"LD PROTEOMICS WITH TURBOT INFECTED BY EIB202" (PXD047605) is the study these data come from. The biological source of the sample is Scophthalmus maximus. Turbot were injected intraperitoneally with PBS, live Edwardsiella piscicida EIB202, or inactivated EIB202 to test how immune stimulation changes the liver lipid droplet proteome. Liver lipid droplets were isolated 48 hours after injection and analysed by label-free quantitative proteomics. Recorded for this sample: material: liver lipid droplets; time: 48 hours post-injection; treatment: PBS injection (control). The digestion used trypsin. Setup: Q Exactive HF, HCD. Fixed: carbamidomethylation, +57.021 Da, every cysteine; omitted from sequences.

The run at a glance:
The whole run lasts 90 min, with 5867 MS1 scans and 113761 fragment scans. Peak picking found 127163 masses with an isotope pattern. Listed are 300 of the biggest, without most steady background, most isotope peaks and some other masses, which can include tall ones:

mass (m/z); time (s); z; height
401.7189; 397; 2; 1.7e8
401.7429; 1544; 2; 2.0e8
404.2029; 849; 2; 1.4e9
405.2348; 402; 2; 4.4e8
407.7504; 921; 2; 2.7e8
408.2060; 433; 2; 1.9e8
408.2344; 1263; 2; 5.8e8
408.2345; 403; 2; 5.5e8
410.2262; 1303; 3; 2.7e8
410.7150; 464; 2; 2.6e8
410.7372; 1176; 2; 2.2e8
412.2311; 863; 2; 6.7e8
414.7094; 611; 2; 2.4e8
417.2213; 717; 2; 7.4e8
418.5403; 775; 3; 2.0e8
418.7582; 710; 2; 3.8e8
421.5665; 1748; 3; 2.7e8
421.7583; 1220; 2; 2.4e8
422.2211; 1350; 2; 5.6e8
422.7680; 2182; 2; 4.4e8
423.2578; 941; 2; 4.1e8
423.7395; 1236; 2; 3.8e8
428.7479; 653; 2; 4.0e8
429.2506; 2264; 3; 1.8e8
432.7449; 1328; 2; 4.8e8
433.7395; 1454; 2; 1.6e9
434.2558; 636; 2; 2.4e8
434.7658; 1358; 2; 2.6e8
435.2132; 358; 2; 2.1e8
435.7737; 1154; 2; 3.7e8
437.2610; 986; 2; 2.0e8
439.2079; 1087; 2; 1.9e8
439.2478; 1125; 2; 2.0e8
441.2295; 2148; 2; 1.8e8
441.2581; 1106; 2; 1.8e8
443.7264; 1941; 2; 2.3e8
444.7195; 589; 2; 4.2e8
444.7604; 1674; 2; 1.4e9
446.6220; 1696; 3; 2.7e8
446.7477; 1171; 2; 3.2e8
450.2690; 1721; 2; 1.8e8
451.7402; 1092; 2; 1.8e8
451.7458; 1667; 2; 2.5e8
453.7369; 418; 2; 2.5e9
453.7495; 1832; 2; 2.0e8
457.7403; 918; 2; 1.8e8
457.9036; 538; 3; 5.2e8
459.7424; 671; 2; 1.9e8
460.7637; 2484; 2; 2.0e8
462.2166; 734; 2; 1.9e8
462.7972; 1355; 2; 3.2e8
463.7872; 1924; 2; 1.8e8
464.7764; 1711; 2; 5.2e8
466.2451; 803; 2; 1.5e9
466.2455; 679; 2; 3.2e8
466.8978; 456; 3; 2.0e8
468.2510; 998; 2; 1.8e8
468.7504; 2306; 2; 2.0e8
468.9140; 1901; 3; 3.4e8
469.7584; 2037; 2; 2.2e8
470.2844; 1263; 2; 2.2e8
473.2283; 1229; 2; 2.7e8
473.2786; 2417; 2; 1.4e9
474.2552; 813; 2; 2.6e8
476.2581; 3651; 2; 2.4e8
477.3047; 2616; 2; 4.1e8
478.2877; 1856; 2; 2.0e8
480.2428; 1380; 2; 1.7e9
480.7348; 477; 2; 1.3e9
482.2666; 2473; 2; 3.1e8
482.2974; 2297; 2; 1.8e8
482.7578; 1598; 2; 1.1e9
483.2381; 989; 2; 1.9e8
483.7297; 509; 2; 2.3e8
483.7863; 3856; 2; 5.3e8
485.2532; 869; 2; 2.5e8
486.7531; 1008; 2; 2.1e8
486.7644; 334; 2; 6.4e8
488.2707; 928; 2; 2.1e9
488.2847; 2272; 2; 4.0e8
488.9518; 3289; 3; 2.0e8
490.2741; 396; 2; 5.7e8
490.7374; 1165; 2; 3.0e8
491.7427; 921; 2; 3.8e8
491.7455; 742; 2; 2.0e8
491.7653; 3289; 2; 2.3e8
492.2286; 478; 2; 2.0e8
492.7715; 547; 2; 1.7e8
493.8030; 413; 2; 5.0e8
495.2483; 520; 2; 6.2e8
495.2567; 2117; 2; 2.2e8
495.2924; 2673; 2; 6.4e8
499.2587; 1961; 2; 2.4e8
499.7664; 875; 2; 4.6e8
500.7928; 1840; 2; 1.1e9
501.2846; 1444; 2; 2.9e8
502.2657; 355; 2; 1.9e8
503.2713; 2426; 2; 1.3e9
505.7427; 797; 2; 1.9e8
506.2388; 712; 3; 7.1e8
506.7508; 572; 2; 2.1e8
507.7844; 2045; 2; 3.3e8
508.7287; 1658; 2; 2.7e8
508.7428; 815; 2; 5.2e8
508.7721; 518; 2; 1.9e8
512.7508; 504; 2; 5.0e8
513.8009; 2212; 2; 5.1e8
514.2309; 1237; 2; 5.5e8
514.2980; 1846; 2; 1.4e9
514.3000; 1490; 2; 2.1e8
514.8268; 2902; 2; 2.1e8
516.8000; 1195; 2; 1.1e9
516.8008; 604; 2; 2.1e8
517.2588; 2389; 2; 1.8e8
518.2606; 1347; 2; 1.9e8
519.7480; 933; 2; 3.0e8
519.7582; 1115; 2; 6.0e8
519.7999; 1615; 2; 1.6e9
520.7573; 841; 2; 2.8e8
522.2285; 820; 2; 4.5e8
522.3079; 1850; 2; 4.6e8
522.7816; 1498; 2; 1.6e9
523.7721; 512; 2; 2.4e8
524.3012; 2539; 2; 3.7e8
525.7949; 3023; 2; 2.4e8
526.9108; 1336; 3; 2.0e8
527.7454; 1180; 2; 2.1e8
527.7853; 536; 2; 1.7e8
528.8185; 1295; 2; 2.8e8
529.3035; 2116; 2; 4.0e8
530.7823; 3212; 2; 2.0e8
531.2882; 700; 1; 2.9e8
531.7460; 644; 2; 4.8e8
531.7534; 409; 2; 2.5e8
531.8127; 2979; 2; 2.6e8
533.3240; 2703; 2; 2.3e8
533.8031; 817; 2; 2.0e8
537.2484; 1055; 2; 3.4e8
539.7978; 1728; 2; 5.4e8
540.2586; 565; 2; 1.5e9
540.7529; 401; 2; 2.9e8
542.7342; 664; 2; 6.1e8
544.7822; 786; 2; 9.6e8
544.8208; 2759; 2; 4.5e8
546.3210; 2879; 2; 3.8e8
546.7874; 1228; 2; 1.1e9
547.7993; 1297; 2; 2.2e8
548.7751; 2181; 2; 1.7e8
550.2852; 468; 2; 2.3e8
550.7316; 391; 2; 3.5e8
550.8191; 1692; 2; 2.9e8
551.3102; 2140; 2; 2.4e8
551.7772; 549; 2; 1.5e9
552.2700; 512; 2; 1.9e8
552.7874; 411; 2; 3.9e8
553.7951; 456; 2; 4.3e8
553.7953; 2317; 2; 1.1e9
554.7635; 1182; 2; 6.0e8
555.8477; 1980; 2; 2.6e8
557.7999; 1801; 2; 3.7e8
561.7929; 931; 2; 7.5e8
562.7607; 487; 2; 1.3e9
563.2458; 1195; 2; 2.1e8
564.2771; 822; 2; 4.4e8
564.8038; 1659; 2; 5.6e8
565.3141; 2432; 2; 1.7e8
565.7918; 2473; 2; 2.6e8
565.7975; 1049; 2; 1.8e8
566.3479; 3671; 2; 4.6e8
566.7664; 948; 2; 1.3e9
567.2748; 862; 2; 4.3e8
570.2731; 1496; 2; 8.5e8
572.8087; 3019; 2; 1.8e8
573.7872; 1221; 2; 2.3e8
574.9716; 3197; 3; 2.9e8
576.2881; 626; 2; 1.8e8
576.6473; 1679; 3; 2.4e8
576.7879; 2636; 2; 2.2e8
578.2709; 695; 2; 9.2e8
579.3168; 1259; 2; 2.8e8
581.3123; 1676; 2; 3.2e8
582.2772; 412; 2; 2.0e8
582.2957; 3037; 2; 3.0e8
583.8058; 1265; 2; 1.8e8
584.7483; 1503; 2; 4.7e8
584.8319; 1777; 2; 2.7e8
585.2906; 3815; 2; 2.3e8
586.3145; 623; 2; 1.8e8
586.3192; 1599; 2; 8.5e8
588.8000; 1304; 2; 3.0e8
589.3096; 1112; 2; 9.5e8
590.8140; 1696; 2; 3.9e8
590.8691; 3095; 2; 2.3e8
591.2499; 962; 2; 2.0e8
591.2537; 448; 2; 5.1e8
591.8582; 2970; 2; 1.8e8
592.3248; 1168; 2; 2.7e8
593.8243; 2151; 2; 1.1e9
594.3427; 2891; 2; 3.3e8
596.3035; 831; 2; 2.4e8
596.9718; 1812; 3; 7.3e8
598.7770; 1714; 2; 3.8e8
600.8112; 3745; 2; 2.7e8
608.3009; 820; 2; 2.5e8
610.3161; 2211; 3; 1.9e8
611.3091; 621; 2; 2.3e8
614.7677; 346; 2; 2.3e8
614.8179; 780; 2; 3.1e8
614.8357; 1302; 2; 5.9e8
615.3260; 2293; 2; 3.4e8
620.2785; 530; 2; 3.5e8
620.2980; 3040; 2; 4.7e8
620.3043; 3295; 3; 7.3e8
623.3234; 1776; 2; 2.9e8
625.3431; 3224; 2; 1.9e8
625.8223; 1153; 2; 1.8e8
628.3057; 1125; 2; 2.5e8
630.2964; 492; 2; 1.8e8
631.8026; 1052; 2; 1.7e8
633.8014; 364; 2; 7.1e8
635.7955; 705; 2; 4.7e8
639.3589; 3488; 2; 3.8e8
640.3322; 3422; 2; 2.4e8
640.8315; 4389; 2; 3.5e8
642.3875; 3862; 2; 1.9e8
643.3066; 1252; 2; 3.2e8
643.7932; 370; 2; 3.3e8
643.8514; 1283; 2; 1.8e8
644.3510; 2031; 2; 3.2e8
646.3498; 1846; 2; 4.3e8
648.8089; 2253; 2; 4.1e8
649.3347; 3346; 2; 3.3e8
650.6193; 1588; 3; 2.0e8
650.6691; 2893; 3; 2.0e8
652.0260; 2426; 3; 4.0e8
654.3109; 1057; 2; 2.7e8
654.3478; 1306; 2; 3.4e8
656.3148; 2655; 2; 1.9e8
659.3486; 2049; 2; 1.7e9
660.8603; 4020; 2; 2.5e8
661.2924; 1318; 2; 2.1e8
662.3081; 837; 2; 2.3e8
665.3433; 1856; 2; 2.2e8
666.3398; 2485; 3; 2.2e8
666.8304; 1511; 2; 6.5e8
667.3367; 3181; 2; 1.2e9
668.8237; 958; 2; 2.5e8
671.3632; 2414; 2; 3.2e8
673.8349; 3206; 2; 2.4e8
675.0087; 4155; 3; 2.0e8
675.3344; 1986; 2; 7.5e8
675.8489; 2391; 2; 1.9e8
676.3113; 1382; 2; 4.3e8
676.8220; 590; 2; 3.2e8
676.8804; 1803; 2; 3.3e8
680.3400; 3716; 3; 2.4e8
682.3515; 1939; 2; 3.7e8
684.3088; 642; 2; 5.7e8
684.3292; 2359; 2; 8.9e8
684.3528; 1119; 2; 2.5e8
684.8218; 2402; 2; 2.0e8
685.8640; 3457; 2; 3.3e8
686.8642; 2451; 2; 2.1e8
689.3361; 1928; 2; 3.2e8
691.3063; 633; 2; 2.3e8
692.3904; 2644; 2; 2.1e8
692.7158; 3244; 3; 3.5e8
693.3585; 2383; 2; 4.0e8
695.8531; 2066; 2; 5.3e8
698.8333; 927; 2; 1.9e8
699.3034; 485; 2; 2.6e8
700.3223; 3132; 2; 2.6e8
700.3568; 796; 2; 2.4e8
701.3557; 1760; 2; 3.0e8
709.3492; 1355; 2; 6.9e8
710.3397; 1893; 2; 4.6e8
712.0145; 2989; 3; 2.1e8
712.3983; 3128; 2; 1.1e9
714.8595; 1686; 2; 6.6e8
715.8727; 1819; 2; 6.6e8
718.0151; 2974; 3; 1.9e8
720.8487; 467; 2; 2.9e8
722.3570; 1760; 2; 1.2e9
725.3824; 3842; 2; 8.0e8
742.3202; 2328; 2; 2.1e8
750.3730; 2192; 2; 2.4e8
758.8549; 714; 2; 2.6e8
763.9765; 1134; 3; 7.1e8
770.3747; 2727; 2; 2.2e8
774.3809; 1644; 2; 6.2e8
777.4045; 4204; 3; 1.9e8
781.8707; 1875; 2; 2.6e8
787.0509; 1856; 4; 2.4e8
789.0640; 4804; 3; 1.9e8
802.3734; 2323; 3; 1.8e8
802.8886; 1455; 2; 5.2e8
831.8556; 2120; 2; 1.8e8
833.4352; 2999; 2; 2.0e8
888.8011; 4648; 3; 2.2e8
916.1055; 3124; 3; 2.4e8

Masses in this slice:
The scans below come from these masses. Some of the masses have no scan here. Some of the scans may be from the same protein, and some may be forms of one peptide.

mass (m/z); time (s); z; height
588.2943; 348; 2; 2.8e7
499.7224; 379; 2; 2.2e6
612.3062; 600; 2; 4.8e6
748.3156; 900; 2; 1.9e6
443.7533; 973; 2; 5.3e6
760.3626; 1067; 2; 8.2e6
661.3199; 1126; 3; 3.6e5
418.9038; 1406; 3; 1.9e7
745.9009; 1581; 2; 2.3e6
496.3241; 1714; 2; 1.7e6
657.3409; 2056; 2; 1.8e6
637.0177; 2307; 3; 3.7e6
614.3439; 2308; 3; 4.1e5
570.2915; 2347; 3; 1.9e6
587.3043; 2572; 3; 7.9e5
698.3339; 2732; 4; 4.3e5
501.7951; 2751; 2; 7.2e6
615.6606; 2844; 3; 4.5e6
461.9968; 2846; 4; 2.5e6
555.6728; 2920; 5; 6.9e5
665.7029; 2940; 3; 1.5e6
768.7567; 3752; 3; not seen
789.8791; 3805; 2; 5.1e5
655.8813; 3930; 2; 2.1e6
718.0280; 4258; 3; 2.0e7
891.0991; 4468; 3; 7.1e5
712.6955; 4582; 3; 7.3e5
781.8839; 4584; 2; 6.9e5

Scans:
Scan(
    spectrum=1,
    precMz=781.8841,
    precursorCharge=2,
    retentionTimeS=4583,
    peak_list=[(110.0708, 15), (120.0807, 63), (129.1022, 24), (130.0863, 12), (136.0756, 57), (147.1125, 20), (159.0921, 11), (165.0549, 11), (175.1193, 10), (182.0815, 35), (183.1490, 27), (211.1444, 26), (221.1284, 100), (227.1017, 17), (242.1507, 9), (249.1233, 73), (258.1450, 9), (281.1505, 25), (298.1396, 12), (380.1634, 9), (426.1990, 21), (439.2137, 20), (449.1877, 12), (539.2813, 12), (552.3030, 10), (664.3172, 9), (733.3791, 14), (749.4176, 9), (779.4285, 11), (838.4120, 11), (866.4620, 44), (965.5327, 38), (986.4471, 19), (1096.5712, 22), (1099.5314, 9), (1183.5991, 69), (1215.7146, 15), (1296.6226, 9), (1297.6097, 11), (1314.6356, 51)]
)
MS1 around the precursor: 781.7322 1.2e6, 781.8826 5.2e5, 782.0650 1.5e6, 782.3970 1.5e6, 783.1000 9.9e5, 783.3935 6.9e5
Identified fragments: {"y1": 147.1125, "y3": 439.2137, "y4": 552.3030, "y6": 779.4285, "y7": 866.4620, "y8": 965.5327, "y9": 1096.5712, "y10": 1183.5991, "y11": 1314.6356, "b2": 249.1233, "b3": 380.1634, "y1-H2O": 129.1022, "y1-NH3": 130.0863, "y2-H2O": 258.1450, "y11-H2O": 1296.6226, "y11-NH3": 1297.6097, "b4-H2O": 449.1877, "a2": 221.1284, "imm. F": 120.0807, "imm. Y": 136.0756}
Peptide matches: {"TFMSMVSNLLYEK": "confident"}

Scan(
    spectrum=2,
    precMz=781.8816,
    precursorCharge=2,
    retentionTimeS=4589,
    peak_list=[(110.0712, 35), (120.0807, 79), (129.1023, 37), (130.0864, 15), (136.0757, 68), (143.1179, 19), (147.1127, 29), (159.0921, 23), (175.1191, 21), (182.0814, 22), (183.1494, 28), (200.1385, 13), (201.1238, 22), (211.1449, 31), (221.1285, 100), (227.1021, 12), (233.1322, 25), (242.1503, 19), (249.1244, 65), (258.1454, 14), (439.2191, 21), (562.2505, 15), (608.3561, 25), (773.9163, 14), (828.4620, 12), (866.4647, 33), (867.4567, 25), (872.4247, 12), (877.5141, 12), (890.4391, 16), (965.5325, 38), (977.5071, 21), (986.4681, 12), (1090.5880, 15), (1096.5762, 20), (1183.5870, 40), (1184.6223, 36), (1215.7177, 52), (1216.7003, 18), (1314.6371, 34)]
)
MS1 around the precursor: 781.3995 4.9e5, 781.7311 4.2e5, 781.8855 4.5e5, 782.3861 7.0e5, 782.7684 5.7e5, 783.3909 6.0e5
The same precursor as scan 1 and at about the same time. Shared peaks include scan 1's b2, y1, y3, y7, y8, y9, y10 and y11.
Identified fragments: {"y1": 147.1127, "y3": 439.2191, "y7": 866.4647, "y8": 965.5325, "y9": 1096.5762, "y10": 1183.5870, "y11": 1314.6371, "b2": 249.1244, "y1-H2O": 129.1023, "y1-NH3": 130.0864, "y2-H2O": 258.1454, "a2": 221.1285, "imm. F": 120.0807, "imm. Y": 136.0757}
Peptide matches: {"TFMSMVSNLLYEK": "confident"}

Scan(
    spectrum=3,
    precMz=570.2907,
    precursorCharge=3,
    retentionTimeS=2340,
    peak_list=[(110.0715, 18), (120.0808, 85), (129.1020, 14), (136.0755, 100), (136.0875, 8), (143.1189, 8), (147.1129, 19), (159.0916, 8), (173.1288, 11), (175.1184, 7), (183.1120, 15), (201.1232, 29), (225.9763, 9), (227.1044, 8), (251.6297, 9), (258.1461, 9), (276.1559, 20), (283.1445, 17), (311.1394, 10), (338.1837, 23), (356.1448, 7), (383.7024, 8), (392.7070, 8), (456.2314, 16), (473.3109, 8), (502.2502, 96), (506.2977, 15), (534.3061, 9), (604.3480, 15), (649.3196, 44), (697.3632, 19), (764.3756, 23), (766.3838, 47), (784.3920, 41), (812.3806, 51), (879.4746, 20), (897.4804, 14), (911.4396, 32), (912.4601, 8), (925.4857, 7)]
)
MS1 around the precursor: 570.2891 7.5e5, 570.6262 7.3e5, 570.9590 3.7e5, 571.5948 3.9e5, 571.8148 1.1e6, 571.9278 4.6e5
Identified fragments: {"y1": 147.1129, "y2": 276.1559, "y4": 502.2502, "y4 2+": 251.6297, "y5": 649.3196, "y6": 812.3806, "b2": 201.1232, "b3": 338.1837, "b5": 534.3061, "b6": 697.3632, "b7": 784.3920, "b7 2+": 392.7070, "b8": 897.4804, "y1-H2O": 129.1020, "y2-H2O": 258.1461, "b2-H2O": 183.1120, "b7-H2O": 766.3838, "b7-H2O 2+": 383.7024, "b8-H2O": 879.4746, "a2": 173.1288, "internal-PE": 227.1044, "internal-YF-CO": 283.1445, "internal-YF": 311.1394, "internal-PEE": 356.1448, "imm. H": 110.0715, "imm. F": 120.0808, "imm. Y": 136.0755}
Peptide matches: {"VTHPVYSIYFPEEK": "confident"}

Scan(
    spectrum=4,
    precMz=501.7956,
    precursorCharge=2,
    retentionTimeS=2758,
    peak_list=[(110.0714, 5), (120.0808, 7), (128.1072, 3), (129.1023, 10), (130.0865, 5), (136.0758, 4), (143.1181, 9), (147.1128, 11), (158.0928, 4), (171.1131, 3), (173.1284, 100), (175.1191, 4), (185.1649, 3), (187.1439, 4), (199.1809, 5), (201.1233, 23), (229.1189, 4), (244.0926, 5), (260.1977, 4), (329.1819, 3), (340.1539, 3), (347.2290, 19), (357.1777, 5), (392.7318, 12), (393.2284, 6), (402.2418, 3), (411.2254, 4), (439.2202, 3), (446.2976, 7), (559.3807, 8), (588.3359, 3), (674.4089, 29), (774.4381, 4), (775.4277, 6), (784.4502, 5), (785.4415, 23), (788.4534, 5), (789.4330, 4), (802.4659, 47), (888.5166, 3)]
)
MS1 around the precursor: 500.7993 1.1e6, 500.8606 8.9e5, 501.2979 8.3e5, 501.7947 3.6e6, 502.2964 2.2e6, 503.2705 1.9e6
Identified fragments: {"y1": 147.1128, "y2": 260.1977, "y3": 347.2290, "y4": 446.2976, "y5": 559.3807, "y6": 674.4089, "y7": 802.4659, "b2": 201.1233, "b3": 329.1819, "y1-H2O": 129.1023, "y1-NH3": 130.0865, "y7-H2O": 784.4502, "y7-NH3": 785.4415, "y7-H2O 2+": 392.7318, "y7-NH3 2+": 393.2284, "a2": 173.1284, "internal-DL": 229.1189, "internal-QD": 244.0926, "internal-LQD": 357.1777}
Peptide matches: {"SLQDLVSLK": "confident"}

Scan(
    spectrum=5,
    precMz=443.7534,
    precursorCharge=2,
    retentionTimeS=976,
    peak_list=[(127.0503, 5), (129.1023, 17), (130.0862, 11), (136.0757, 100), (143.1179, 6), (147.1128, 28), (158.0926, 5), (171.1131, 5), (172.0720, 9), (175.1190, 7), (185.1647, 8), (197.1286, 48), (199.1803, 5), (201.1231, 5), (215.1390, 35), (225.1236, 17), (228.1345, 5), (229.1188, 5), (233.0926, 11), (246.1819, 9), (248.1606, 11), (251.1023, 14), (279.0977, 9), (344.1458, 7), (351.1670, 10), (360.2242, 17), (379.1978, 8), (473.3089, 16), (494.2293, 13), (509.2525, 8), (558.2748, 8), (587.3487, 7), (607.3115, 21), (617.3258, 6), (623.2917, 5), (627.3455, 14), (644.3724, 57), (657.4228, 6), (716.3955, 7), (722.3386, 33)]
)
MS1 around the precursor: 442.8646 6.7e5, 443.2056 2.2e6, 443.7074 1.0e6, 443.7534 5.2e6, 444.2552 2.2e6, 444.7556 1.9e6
Identified fragments: {"y1": 147.1128, "y2": 246.1819, "y3": 360.2242, "y4": 473.3089, "y5": 587.3487, "y6": 644.3724, "y1-H2O": 129.1023, "y1-NH3": 130.0862, "y6-NH3": 627.3455, "b2-H2O": 225.1236, "a2": 215.1390}
Peptide matches: {"ELGNINVK": "confident"}

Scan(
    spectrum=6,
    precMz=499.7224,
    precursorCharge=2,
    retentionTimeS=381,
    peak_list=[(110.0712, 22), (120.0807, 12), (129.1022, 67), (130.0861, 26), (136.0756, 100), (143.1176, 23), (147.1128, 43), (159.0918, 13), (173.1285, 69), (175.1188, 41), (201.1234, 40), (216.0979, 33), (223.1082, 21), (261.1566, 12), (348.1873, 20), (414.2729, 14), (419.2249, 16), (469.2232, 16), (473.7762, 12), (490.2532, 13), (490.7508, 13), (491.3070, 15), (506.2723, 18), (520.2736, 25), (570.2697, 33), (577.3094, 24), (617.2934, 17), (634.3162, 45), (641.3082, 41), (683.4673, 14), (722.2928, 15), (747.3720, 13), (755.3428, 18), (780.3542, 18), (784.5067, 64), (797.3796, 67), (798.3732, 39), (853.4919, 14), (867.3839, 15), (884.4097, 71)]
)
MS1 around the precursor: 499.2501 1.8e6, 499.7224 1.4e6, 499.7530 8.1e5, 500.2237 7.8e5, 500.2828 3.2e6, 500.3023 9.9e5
Identified fragments: {"y1": 175.1188, "y3": 469.2232, "y4": 570.2697, "y5": 641.3082, "y4-CH4SO": 506.2723, "y5-CH4SO": 577.3094, "imm. F": 120.0807}
Peptide matches: {"GGNEATFM[Oxidation]R": "confident"}
Likely interfering peptide: LSYNTASNK (2+, m/z 499.25): y1 147.1128, b2 201.1234, y2 261.1566, y3 348.1873, y4 419.2249, y5 520.2736, y6 634.3162, y7 797.3796, y8 884.4097

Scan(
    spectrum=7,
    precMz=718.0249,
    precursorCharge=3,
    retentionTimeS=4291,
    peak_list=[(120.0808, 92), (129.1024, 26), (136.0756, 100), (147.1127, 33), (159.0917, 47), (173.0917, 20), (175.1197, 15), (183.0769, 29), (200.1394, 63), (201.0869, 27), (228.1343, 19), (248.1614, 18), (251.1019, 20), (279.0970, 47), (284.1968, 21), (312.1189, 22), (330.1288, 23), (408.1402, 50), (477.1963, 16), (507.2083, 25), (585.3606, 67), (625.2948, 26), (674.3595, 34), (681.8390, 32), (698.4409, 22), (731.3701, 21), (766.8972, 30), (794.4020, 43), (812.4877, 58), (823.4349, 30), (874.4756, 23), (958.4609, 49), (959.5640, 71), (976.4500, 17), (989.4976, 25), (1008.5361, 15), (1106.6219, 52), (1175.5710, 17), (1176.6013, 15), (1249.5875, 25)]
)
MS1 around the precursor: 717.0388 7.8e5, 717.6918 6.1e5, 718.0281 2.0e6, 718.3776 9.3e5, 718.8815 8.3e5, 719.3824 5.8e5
Identified fragments: {"y1": 147.1127, "y2": 248.1614, "y8": 958.4609, "y11": 1249.5875, "y11 2+": 625.2948, "y12 2+": 681.8390, "y13 2+": 731.3701, "y14 2+": 766.8972, "y15 2+": 823.4349, "b2": 279.0970, "b3": 408.1402, "b4": 507.2083, "y1-H2O": 129.1024, "y3-H2O 2+": 173.0917, "b11-H2O": 1176.6013, "a2": 251.1019, "internal-VIA": 284.1968, "imm. F": 120.0808, "imm. Y": 136.0756}
Peptide matches: {"YDEVIAVLGSFPHLTM[Oxidation]DTK": "confident"}
Likely interfering peptide: EAEFFNLPELVK (2+, m/z 718.38): b2 201.0869, b3 330.1288, b4 477.1963, y5 585.3606, y6 698.4409, y7 812.4877, y9 1106.6219

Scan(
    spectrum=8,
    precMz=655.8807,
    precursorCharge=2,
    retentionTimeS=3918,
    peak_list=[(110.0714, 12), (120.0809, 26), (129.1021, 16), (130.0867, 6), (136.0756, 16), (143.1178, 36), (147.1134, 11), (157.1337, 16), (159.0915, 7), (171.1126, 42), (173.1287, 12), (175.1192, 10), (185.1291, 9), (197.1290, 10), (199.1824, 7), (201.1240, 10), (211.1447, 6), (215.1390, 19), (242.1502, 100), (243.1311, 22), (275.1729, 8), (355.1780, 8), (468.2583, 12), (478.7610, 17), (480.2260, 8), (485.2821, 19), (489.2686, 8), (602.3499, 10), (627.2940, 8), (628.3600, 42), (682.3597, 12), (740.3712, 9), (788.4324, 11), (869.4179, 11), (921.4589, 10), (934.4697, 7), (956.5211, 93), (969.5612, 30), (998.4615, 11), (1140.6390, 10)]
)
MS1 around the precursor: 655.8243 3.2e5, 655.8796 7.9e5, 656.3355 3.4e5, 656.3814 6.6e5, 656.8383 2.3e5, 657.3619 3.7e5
Identified fragments: {"y1": 147.1134, "y2": 275.1729, "y4": 489.2686, "y5": 602.3499, "y6": 788.4324, "y8": 956.5211, "y8 2+": 478.7610, "y10": 1140.6390, "b2": 171.1126, "b3": 242.1502, "y1-H2O": 129.1021, "y1-NH3": 130.0867, "a2": 143.1178, "internal-IA-CO": 157.1337, "internal-IA": 185.1291, "internal-LP": 211.1447, "internal-PAW": 355.1780, "internal-LPAW": 468.2583, "internal-PAWIVD": 682.3597, "imm. W": 159.0915}
Peptide matches: {"GIALPAWIVDQK": "confident"}

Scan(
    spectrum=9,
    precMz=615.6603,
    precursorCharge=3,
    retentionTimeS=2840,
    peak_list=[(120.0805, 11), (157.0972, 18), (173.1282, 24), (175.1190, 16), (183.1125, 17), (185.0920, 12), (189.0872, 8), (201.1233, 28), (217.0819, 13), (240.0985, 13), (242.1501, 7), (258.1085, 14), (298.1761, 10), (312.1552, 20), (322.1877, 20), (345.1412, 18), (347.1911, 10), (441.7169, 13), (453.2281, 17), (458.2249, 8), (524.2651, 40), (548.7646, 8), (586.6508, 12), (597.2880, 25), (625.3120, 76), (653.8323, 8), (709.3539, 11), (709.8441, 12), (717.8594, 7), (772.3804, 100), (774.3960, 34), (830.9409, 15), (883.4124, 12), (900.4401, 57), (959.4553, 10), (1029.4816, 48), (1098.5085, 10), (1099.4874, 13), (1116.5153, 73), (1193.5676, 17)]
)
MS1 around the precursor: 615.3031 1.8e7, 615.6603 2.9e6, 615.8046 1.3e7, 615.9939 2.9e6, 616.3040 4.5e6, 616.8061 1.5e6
Identified fragments: {"y1": 175.1190, "y7": 959.4553, "y8 2+": 548.7646, "y9": 1193.5676, "y9 2+": 597.2880, "y10 2+": 653.8323, "y11 2+": 717.8594, "y12 2+": 774.3960, "y13 2+": 830.9409, "y14 3+": 586.6508, "b2": 185.0920, "b3": 298.1761, "a2": 157.0972, "imm. F": 120.0805}
Peptide matches: {"SPLLQLPHFEEEHLR": "confident"}

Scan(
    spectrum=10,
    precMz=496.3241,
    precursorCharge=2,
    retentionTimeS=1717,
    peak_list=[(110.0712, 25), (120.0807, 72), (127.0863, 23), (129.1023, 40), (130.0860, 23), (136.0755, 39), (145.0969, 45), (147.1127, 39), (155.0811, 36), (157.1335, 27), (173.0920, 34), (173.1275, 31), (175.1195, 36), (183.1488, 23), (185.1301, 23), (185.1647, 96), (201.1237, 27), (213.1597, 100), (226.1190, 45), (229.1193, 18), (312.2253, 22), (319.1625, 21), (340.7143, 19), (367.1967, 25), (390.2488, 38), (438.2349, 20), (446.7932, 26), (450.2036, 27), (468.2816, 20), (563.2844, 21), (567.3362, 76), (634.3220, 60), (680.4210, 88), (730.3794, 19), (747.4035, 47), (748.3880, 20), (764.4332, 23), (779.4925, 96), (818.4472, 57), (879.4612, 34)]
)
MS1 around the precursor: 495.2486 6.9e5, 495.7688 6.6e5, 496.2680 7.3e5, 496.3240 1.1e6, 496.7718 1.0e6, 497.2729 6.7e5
Identified fragments: {"y1": 175.1195, "y5": 567.3362, "y6": 680.4210, "y6 2+": 340.7143, "y7": 779.4925, "y7 2+": 390.2488, "y8 2+": 446.7932, "b2": 213.1597, "b3": 312.2253, "a2": 185.1647, "imm. H": 110.0712}
Peptide matches: {"VLVLAHLAR": "confident"}

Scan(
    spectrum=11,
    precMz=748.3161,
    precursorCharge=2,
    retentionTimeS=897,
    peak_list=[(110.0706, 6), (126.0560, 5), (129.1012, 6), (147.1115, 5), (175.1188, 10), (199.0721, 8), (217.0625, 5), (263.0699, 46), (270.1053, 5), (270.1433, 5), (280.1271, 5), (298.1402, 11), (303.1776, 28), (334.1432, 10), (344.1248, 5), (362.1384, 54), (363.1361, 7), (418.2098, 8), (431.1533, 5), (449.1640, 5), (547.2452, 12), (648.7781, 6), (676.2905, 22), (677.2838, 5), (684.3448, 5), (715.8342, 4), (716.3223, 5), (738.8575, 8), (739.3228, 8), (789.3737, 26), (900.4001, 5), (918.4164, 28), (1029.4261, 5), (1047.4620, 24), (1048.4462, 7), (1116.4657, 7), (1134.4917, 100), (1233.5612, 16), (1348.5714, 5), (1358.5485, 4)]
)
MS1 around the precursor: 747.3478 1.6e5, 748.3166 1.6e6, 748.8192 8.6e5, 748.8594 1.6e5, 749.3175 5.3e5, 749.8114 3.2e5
Identified fragments: {"y1": 175.1188, "y2": 303.1776, "y4": 547.2452, "y5": 676.2905, "y6": 789.3737, "y7": 918.4164, "y8": 1047.4620, "y9": 1134.4917, "y10": 1233.5612, "b2": 263.0699, "b3": 362.1384, "y7-H2O": 900.4001, "b2-CH4SO": 199.0721, "b3-CH4SO": 298.1402, "b3-H2O": 344.1248, "a3": 334.1432}
Peptide matches: {"M[Oxidation]DVSEELEEDQR": "confident"}

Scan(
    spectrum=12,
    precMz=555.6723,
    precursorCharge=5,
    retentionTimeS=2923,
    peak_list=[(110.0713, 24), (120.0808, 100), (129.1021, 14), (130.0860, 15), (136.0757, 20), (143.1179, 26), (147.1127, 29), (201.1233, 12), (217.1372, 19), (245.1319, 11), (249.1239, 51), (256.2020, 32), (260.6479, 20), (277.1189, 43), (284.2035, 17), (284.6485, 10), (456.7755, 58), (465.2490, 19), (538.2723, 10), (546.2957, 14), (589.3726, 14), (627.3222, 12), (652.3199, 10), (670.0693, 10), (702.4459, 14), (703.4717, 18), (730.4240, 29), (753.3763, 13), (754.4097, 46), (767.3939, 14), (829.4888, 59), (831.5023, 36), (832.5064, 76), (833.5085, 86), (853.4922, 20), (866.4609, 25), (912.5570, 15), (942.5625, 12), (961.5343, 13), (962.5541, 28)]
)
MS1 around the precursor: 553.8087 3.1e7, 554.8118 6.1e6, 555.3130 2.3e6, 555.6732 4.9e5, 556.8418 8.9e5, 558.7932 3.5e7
Identified fragments: {"y1": 147.1127, "y6": 754.4097, "y7": 853.4922, "b4": 465.2490, "y1-H2O": 129.1021, "y1-NH3": 130.0860, "imm. H": 110.0713}
Peptide matches: {"VVHEMN[Deamidated]GEDGVHLLSSSEVDELIHK": "possible"}

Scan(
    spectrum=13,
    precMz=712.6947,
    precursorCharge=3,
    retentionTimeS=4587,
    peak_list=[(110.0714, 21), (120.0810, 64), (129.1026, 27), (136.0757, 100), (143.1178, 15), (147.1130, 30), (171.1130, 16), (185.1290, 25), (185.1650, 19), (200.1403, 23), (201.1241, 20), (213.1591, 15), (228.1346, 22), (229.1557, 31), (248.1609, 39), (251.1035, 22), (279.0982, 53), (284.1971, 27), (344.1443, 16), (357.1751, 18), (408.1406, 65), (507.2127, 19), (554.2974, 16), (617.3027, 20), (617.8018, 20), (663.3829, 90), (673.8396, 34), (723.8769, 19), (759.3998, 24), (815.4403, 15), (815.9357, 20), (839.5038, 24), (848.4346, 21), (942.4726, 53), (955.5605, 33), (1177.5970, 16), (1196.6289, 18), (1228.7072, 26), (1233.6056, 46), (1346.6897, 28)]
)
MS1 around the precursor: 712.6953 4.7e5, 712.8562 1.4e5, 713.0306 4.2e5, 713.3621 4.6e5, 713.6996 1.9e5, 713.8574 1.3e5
Compared with scan 7, this peptide measures about 15.99 Da lighter. Shared peaks include that scan's b2, b3, b4, y1 and y2. Shifted by that mass, divided by the ion's charge: that scan's y8 to 942.4726, y11 to 1233.6056, y11 2+ to 617.3027, y12 2+ to 673.8396, y15 2+ to 815.4403.
Identified fragments: {"y1": 147.1130, "y2": 248.1609, "y8": 942.4726, "y11": 1233.6056, "y11 2+": 617.3027, "y12": 1346.6897, "y12 2+": 673.8396, "y15 2+": 815.4403, "b2": 279.0982, "b3": 408.1406, "b4": 507.2127, "y1-H2O": 129.1026, "a2": 251.1035, "internal-AV-CO": 143.1178, "internal-AV": 171.1130, "internal-IA": 185.1290, "internal-VI-CO": 185.1650, "internal-VI": 213.1591, "internal-VIA": 284.1971, "internal-DEV": 344.1443, "imm. H": 110.0714, "imm. F": 120.0810, "imm. Y": 136.0757, "y11 2+ 13C": 617.8018, "y15 2+ 13C": 815.9357}
Peptide matches: {"YDEVIAVLGSFPHLTMDTK": "probable"}

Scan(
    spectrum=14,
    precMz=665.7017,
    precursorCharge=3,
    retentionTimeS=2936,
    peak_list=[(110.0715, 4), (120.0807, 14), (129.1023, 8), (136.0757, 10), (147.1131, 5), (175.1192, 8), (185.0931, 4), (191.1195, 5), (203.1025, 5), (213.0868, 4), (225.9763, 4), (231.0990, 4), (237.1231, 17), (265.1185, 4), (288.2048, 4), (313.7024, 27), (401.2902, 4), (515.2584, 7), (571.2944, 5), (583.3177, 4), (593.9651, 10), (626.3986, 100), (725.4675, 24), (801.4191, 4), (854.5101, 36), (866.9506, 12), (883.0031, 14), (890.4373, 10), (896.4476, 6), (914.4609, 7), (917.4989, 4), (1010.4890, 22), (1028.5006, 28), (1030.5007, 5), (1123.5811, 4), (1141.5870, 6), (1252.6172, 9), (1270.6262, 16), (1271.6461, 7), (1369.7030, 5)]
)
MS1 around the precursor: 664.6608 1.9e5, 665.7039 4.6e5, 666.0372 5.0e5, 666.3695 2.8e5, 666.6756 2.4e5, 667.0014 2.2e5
Identified fragments: {"y1": 175.1192, "y2": 288.2048, "y3": 401.2902, "y5": 626.3986, "y5 2+": 313.7024, "y6": 725.4675, "y7": 854.5101, "y15 2+": 883.0031, "b2": 231.0990, "b8": 914.4609, "b9": 1028.5006, "b10": 1141.5870, "b10 2+": 571.2944, "b11": 1270.6262, "b12": 1369.7030, "b2-H2O": 213.0868, "b5-H2O": 583.3177, "b8-H2O": 896.4476, "b9-H2O": 1010.4890, "b10-H2O": 1123.5811, "b11-H2O": 1252.6172, "a2": 203.1025}
Peptide matches: {"ETTIRPTDNIEVPQLIR": "confident"}

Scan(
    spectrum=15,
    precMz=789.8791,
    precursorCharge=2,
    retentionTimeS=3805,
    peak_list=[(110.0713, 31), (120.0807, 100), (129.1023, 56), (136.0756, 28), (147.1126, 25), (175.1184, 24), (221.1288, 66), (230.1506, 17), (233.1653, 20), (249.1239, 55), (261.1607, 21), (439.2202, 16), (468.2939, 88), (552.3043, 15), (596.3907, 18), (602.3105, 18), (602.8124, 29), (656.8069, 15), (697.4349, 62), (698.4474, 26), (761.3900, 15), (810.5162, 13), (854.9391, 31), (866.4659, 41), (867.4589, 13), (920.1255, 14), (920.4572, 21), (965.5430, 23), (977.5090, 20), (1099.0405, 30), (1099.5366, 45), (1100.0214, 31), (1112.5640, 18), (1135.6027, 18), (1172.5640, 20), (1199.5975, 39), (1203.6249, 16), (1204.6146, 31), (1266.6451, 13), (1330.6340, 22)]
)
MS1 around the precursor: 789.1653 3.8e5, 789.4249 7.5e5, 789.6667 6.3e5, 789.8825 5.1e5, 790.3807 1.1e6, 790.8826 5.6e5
Relative to scan 1, this peptide measures about 15.99 Da heavier. The peaks in common include scan 1's b2, y1, y3, y4, y7 and y8. Shifted by that mass: that scan's y9 to 1112.5640, y10 to 1199.5975, y11 to 1330.6340.
Identified fragments: {"y1": 147.1126, "y3": 439.2202, "y4": 552.3043, "y7": 866.4659, "y8": 965.5430, "y9": 1112.5640, "y10": 1199.5975, "y11": 1330.6340, "b2": 249.1239, "y1-H2O": 129.1023, "y10-CH4SO": 1135.6027, "y11-CH4SO": 1266.6451, "y11-H2O 2+": 656.8069, "a2": 221.1288, "imm. F": 120.0807, "imm. Y": 136.0756}
Peptide matches: {"TFMSM[Oxidation]VSNLLYEK": "confident"}

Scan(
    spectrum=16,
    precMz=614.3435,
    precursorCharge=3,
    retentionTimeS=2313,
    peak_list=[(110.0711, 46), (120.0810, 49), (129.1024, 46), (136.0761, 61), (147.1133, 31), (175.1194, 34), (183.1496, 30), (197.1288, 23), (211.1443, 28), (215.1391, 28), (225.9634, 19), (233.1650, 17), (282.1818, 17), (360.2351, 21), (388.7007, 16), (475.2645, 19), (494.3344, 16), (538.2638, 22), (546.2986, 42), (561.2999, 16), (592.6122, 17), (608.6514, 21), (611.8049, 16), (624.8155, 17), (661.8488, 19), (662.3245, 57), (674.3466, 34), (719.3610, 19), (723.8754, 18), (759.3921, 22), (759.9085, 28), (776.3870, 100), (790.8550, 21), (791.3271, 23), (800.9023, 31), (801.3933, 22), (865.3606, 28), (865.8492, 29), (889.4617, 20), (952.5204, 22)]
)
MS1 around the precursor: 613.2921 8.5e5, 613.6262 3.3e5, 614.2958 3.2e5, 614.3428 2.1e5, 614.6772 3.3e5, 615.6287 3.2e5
Identified fragments: -
Peptide matches: no confident match

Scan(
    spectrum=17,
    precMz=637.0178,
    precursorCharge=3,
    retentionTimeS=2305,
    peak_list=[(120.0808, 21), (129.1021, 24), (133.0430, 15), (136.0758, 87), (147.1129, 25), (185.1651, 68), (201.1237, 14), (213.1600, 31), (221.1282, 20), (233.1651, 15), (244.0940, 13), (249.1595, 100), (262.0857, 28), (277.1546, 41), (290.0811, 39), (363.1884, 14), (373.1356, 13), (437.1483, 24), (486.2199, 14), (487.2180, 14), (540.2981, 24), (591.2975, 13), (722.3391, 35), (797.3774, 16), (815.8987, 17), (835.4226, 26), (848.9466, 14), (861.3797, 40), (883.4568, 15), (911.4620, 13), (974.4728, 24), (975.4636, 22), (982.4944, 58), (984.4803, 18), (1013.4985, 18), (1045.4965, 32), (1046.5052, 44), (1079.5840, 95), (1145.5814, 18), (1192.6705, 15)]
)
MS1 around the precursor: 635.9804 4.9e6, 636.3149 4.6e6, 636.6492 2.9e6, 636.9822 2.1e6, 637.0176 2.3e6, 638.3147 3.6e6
Identified fragments: {"y1": 147.1129, "y8": 883.4568, "y10": 1079.5840, "y10 2+": 540.2981, "y11": 1192.6705, "y16 2+": 848.9466, "b2": 213.1600, "y1-H2O": 129.1021, "a2": 185.1651}
Peptide matches: {"VLSTNTTLPVDLSHQGVK": "probable"}
Likely interfering peptide: CEFIMEVTDK (2+, m/z 636.29): b2 290.0811, y3 363.1884, b3 437.1483, y5 591.2975, y6 722.3391, y7 835.4226, y8 982.4944

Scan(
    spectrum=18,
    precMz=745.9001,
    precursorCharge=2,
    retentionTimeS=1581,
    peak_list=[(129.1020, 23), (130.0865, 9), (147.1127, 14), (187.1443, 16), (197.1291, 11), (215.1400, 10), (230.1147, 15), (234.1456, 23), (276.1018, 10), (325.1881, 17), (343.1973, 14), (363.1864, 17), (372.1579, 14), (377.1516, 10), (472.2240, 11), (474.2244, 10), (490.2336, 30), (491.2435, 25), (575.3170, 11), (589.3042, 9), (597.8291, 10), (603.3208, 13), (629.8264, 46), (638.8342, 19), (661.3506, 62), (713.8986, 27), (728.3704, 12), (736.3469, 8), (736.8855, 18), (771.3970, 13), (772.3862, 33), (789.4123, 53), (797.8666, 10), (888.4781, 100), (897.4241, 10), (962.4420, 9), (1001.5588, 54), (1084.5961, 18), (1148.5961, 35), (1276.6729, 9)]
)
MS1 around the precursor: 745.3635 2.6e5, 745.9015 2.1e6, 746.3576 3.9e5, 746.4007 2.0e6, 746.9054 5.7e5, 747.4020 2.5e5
Identified fragments: {"y1": 147.1127, "y2": 234.1456, "y3": 363.1864, "y4": 491.2435, "y6": 661.3506, "y7": 789.4123, "y8": 888.4781, "y9": 1001.5588, "y10": 1148.5961, "y11": 1276.6729, "y11 2+": 638.8342, "b2": 215.1400, "b3": 343.1973, "b4": 490.2336, "b5": 603.3208, "y1-H2O": 129.1020, "y1-NH3": 130.0865, "y4-NH3": 474.2244, "y7-H2O": 771.3970, "y7-NH3": 772.3862, "y10-CH4SO": 1084.5961, "y11-H2O 2+": 629.8264, "b2-H2O": 197.1291, "b3-H2O": 325.1881, "b4-H2O": 472.2240, "a2": 187.1443, "precursor-CH4SO 2+": 713.8986, "precursor-H2O 2+": 736.8855, "internal-TQ": 230.1147, "internal-QM[Oxidation]": 276.1018, "internal-TQM[Oxidation]": 377.1516}
Peptide matches: {"LTQM[Oxidation]IVQGLQESK": "confident"}

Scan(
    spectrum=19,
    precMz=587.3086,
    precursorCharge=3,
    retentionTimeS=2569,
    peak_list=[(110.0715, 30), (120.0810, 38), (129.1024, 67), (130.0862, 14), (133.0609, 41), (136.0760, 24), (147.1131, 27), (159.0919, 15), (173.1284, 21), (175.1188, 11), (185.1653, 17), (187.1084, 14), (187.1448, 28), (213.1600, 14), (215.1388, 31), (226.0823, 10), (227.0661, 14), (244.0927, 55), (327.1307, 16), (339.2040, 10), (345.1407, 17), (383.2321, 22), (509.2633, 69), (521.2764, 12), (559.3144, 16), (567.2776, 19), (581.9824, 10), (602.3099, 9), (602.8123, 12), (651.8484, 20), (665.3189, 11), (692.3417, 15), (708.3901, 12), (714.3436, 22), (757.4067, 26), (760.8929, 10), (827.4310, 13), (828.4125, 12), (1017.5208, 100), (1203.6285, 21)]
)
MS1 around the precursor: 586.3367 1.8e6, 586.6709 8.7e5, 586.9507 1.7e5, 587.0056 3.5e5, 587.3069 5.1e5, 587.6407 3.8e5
Identified fragments: {"y1": 147.1131, "y4": 521.2764, "y6": 757.4067, "y8": 1017.5208, "y8 2+": 509.2633, "y10": 1203.6285, "y10 2+": 602.3099, "y11 2+": 651.8484, "y12 2+": 708.3901, "b2": 244.0927, "b3": 345.1407, "y1-H2O": 129.1024, "y1-NH3": 130.0862, "b2-H2O": 226.0823, "b2-NH3": 227.0661, "b3-H2O": 327.1307, "internal-LV-CO": 185.1653, "internal-VS": 187.1084, "internal-TL-CO": 187.1448, "internal-LV": 213.1600, "internal-TL": 215.1388, "internal-VSVP": 383.2321, "imm. H": 110.0715, "imm. Y": 136.0760, "y10 2+ 13C": 602.8123}
Peptide matches: {"DQTLVSVPYHVCTLK": "confident"}

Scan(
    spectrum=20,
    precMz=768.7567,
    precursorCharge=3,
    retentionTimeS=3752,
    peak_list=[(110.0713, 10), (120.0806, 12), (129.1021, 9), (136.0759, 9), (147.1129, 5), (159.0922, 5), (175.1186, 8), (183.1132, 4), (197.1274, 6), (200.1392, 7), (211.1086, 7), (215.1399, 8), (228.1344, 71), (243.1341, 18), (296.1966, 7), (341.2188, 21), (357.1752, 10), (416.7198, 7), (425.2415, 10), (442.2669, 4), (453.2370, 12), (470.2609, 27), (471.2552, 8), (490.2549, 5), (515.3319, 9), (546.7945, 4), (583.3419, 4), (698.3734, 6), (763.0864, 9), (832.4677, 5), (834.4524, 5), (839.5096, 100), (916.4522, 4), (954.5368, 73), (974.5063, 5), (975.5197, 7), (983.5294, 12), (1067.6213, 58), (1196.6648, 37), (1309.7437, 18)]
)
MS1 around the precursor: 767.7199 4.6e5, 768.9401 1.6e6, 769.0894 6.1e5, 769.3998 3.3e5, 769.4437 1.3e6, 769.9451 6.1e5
Identified fragments: -
Peptide matches: no peptide assigned

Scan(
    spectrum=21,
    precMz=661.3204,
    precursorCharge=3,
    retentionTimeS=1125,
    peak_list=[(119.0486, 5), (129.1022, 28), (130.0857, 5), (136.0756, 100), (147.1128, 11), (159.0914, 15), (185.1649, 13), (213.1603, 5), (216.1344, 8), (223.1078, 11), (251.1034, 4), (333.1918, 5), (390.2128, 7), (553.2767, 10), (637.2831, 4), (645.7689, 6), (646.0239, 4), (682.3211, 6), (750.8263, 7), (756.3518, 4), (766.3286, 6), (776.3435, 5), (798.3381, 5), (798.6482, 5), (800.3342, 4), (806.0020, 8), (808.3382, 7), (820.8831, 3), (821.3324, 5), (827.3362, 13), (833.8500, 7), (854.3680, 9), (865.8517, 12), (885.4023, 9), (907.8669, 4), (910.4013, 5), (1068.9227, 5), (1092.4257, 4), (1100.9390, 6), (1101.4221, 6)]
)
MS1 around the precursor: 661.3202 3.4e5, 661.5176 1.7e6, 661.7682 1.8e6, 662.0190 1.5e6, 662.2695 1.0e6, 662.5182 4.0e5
Identified fragments: {"y8": 910.4013, "y14 2+": 756.3518, "y15 2+": 820.8831, "y16 2+": 885.4023, "b2": 213.1603, "a2": 185.1649}
Peptide matches: {"LVEENLSTSVHDDSPSPR": "possible"}

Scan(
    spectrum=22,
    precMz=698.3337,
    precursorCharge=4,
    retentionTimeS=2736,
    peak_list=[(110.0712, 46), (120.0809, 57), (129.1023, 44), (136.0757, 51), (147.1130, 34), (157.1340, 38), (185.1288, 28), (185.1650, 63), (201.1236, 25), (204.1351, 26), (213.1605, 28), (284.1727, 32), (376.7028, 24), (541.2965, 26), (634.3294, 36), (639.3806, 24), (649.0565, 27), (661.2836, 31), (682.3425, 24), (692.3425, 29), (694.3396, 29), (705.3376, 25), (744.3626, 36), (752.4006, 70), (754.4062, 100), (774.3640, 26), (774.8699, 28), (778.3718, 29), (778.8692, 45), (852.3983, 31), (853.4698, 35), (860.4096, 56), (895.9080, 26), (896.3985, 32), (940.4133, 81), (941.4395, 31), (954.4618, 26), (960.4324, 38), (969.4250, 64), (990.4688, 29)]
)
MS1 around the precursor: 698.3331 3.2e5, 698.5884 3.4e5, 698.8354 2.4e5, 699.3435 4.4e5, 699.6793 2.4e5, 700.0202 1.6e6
Identified fragments: {"y1": 147.1130, "y2": 284.1727, "y5": 639.3806, "y6": 754.4062, "y7": 853.4698, "b12 2+": 661.2836, "b14 2+": 774.3640, "b18 2+": 969.4250, "y1-H2O": 129.1023, "b16-H2O 2+": 852.3983, "b17-H2O 2+": 895.9080, "b17-NH3 2+": 896.3985, "b18-H2O 2+": 960.4324, "imm. H": 110.0712, "b14 2+ 13C": 774.8699}
Peptide matches: {"VVHEM[Oxidation]N[Deamidated]GEDGVHLLSSSEVDELIHK": "likely"}

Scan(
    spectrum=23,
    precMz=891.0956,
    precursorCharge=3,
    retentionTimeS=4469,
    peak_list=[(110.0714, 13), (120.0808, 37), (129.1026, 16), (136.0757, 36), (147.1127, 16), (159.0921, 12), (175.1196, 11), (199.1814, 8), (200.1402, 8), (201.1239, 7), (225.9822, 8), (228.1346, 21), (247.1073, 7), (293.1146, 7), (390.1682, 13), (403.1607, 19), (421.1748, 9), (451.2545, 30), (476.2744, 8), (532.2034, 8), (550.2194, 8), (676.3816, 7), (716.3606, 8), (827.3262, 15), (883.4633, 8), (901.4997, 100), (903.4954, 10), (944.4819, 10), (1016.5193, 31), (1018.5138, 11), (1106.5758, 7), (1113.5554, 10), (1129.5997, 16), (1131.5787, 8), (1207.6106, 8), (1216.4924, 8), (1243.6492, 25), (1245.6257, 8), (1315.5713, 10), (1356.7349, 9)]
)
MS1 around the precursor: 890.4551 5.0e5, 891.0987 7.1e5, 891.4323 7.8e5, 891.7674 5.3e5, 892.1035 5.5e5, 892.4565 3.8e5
Identified fragments: {"y1": 147.1127, "y4": 476.2744, "y6": 676.3816, "y9": 901.4997, "y9 2+": 451.2545, "y10": 1016.5193, "y11": 1129.5997, "y12": 1243.6492, "y13": 1356.7349, "b2": 293.1146, "b3": 421.1748, "b4": 550.2194, "b6": 827.3262, "b9": 1216.4924, "b10": 1315.5713, "y1-H2O": 129.1026, "b3-H2O": 403.1607, "b4-H2O": 532.2034, "internal-LN-CO": 200.1402, "internal-SL": 201.1239, "internal-LN": 228.1346, "internal-PYE": 390.1682, "internal-PYEVLN": 716.3606, "imm. Y": 136.0757}
Peptide matches: {"EYQEYNPYEVLNLDPGASLSEIK": "confident"}

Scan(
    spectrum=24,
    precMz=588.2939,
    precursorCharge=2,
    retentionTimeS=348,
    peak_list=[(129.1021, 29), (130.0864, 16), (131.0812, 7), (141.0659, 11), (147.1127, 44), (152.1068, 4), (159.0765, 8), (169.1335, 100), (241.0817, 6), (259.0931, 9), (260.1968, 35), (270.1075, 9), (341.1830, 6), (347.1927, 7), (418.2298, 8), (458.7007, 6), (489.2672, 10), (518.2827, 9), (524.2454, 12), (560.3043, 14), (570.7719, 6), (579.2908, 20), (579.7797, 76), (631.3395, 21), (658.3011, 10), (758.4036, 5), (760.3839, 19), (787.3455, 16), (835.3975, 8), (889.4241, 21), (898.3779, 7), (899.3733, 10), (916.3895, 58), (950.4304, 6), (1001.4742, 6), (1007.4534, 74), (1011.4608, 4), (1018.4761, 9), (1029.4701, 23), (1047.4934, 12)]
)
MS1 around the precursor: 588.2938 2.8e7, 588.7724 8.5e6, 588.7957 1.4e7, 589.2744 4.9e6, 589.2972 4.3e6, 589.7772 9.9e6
Identified fragments: {"y1": 147.1127, "y2": 260.1968, "y4": 518.2827, "b6": 658.3011, "b7": 787.3455, "b8": 916.3895, "b8 2+": 458.7007, "b9": 1029.4701, "y1-H2O": 129.1021, "y1-NH3": 130.0864, "b8-H2O": 898.3779, "b9-H2O": 1011.4608, "a9": 1001.4742, "precursor-H2O 2+": 579.2908, "precursor-NH3 2+": 579.7797, "internal-EE-H2O": 241.0817, "internal-EE": 259.0931}
Peptide matches: {"ESPTKDEEIK": "likely"}

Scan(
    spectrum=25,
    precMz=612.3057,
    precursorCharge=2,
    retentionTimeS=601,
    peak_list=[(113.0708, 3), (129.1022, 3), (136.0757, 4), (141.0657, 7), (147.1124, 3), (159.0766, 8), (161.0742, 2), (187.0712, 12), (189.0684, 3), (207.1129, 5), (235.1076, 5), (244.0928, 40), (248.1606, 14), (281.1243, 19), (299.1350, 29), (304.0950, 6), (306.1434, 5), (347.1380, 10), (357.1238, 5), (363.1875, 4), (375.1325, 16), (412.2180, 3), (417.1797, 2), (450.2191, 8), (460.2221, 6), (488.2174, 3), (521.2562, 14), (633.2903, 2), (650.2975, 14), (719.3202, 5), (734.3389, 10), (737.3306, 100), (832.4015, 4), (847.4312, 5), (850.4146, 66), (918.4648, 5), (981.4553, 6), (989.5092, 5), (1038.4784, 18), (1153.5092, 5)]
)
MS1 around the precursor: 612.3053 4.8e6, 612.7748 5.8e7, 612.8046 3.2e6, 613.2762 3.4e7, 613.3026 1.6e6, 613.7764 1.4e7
Identified fragments: {"y5": 633.2903, "y6": 734.3389, "y7": 847.4312, "y8": 918.4648, "y9": 989.5092, "b2": 235.1076, "b3": 306.1434, "a2": 207.1129, "imm. Y": 136.0757}
Peptide matches: {"AYAALTNEQSR": "probable"}
Likely interfering peptide: ADGMISEASDTK (2+, m/z 612.77): y1 147.1124, b2 187.0712, b3 244.0928, y2 248.1606, y3 363.1875, b4 375.1325, y4 450.2191, b5 488.2174, y5 521.2562, y6 650.2975, y7 737.3306, y8 850.4146, y9 981.4553, y10 1038.4784, y11 1153.5092

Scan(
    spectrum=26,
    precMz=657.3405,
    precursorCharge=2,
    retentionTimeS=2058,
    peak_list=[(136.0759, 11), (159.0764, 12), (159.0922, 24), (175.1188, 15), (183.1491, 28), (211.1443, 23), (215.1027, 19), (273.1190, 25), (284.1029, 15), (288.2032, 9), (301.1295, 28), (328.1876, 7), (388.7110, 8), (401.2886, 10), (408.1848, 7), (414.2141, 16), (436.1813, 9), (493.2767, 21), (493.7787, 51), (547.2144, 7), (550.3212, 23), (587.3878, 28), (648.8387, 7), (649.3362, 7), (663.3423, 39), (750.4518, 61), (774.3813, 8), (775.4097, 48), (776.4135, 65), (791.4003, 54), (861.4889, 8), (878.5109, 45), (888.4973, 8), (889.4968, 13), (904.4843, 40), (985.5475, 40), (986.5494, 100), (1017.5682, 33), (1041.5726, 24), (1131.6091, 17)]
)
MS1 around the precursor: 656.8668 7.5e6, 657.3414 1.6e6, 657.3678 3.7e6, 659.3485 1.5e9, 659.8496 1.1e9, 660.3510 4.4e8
Identified fragments: {"y1": 175.1188, "y2": 288.2032, "y3": 401.2886, "y5": 587.3878, "y6": 750.4518, "y7": 878.5109, "y8": 1041.5726, "b2": 159.0764, "b3": 273.1190, "b4": 436.1813, "y7-NH3": 861.4889, "b5-NH3": 547.2144, "a4": 408.1848, "precursor-NH3 2+": 648.8387, "imm. Y": 136.0759, "precursor-NH3 2+ 13C": 649.3362}
Peptide matches: {"TGNYQYSVILR": "probable"}
Likely interfering peptide: VDIPLPDRPYK (2+, m/z 656.87): b2 215.1027, b3 328.1876, y6 775.4097, y7 888.4973, y8 985.5475

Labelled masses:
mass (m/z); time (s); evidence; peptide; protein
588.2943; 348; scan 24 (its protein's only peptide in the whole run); ESPTKDEEIK (uncertain); B12-binding N-terminal domain-containing protein (A0A8D3BME7), if the peptide is right (rests on one peptide)
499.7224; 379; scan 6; GGNEATFM[Oxidation]R; Translocation protein SEC63 homolog (A0A2U9CTC0)
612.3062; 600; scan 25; AYAALTNEQSR; Translocation protein SEC63 homolog (A0A2U9CTC0)
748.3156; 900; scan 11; M[Oxidation]DVSEELEEDQR; Translocation protein SEC63 homolog (A0A2U9CTC0)
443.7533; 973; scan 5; ELGNINVK; Translocation protein SEC63 homolog (A0A2U9CTC0)
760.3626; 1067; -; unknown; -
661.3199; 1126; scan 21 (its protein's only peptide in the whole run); LVEENLSTSVHDDSPSPR (uncertain); Type I cytokine receptor cytokine-binding domain-containing protein (A0A6A4T1U0), if the peptide is right (rests on one peptide)
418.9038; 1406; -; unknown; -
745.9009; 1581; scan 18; LTQM[Oxidation]IVQGLQESK; Translocation protein SEC63 homolog (A0A2U9CTC0)
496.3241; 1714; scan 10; VLVLAHLAR; Translocation protein SEC63 homolog (A0A2U9CTC0)
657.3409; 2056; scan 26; TGNYQYSVILR; Translocation protein SEC63 homolog (A0A2U9CTC0)
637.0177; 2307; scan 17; VLSTNTTLPVDLSHQGVK; Paralemmin-1 (A0A2U9C1J0)
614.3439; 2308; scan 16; unknown; -
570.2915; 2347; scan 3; VTHPVYSIYFPEEK; Translocation protein SEC63 homolog (A0A2U9CTC0)
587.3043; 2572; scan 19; DQTLVSVPYHVCTLK; Translocation protein SEC63 homolog (A0A2U9CTC0)
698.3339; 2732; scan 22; VVHEM[Oxidation]N[Deamidated]GEDGVHLLSSSEVDELIHK (uncertain); Paralemmin-1 (A0A2U9C1J0), if the peptide is right
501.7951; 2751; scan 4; SLQDLVSLK; Translocation protein SEC63 homolog (A0A2U9CTC0)
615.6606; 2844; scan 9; SPLLQLPHFEEEHLR; Translocation protein SEC63 homolog (A0A2U9CTC0)
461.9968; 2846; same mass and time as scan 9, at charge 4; SPLLQLPHFEEEHLR; Translocation protein SEC63 homolog (A0A2U9CTC0)
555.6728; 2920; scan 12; VVHEMN[Deamidated]GEDGVHLLSSSEVDELIHK (only a guess); Paralemmin-1 (A0A2U9C1J0), if the peptide is right
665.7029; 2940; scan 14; ETTIRPTDNIEVPQLIR; Translocation protein SEC63 homolog (A0A2U9CTC0)
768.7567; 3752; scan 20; unknown; -
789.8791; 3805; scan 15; TFMSM[Oxidation]VSNLLYEK; Proteasome subunit beta (A0A2U9BQ08)
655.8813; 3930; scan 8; GIALPAWIVDQK; Translocation protein SEC63 homolog (A0A2U9CTC0)
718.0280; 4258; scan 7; YDEVIAVLGSFPHLTM[Oxidation]DTK; Translocation protein SEC63 homolog (A0A2U9CTC0)
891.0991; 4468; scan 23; EYQEYNPYEVLNLDPGASLSEIK; Translocation protein SEC63 homolog (A0A2U9CTC0)
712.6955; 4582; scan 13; YDEVIAVLGSFPHLTMDTK; Translocation protein SEC63 homolog (A0A2U9CTC0)
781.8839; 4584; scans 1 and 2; TFMSMVSNLLYEK; Proteasome subunit beta (A0A2U9BQ08)

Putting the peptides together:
- Scans 3, 4, 5, 6, 7, 8, 9, 10, 11, 13, 14, 18, 19, 23, 25 and 26: 15 peptides of Translocation protein SEC63 homolog (SMAX5B_008335, A0A2U9CTC0). These scans cover residues 99-121, 136-144, 148-158, 176-187, 263-287, 303-323, 367-394, 405-413, 429-447, 636-649, 662-676 and 691-701 of its 1060 residues.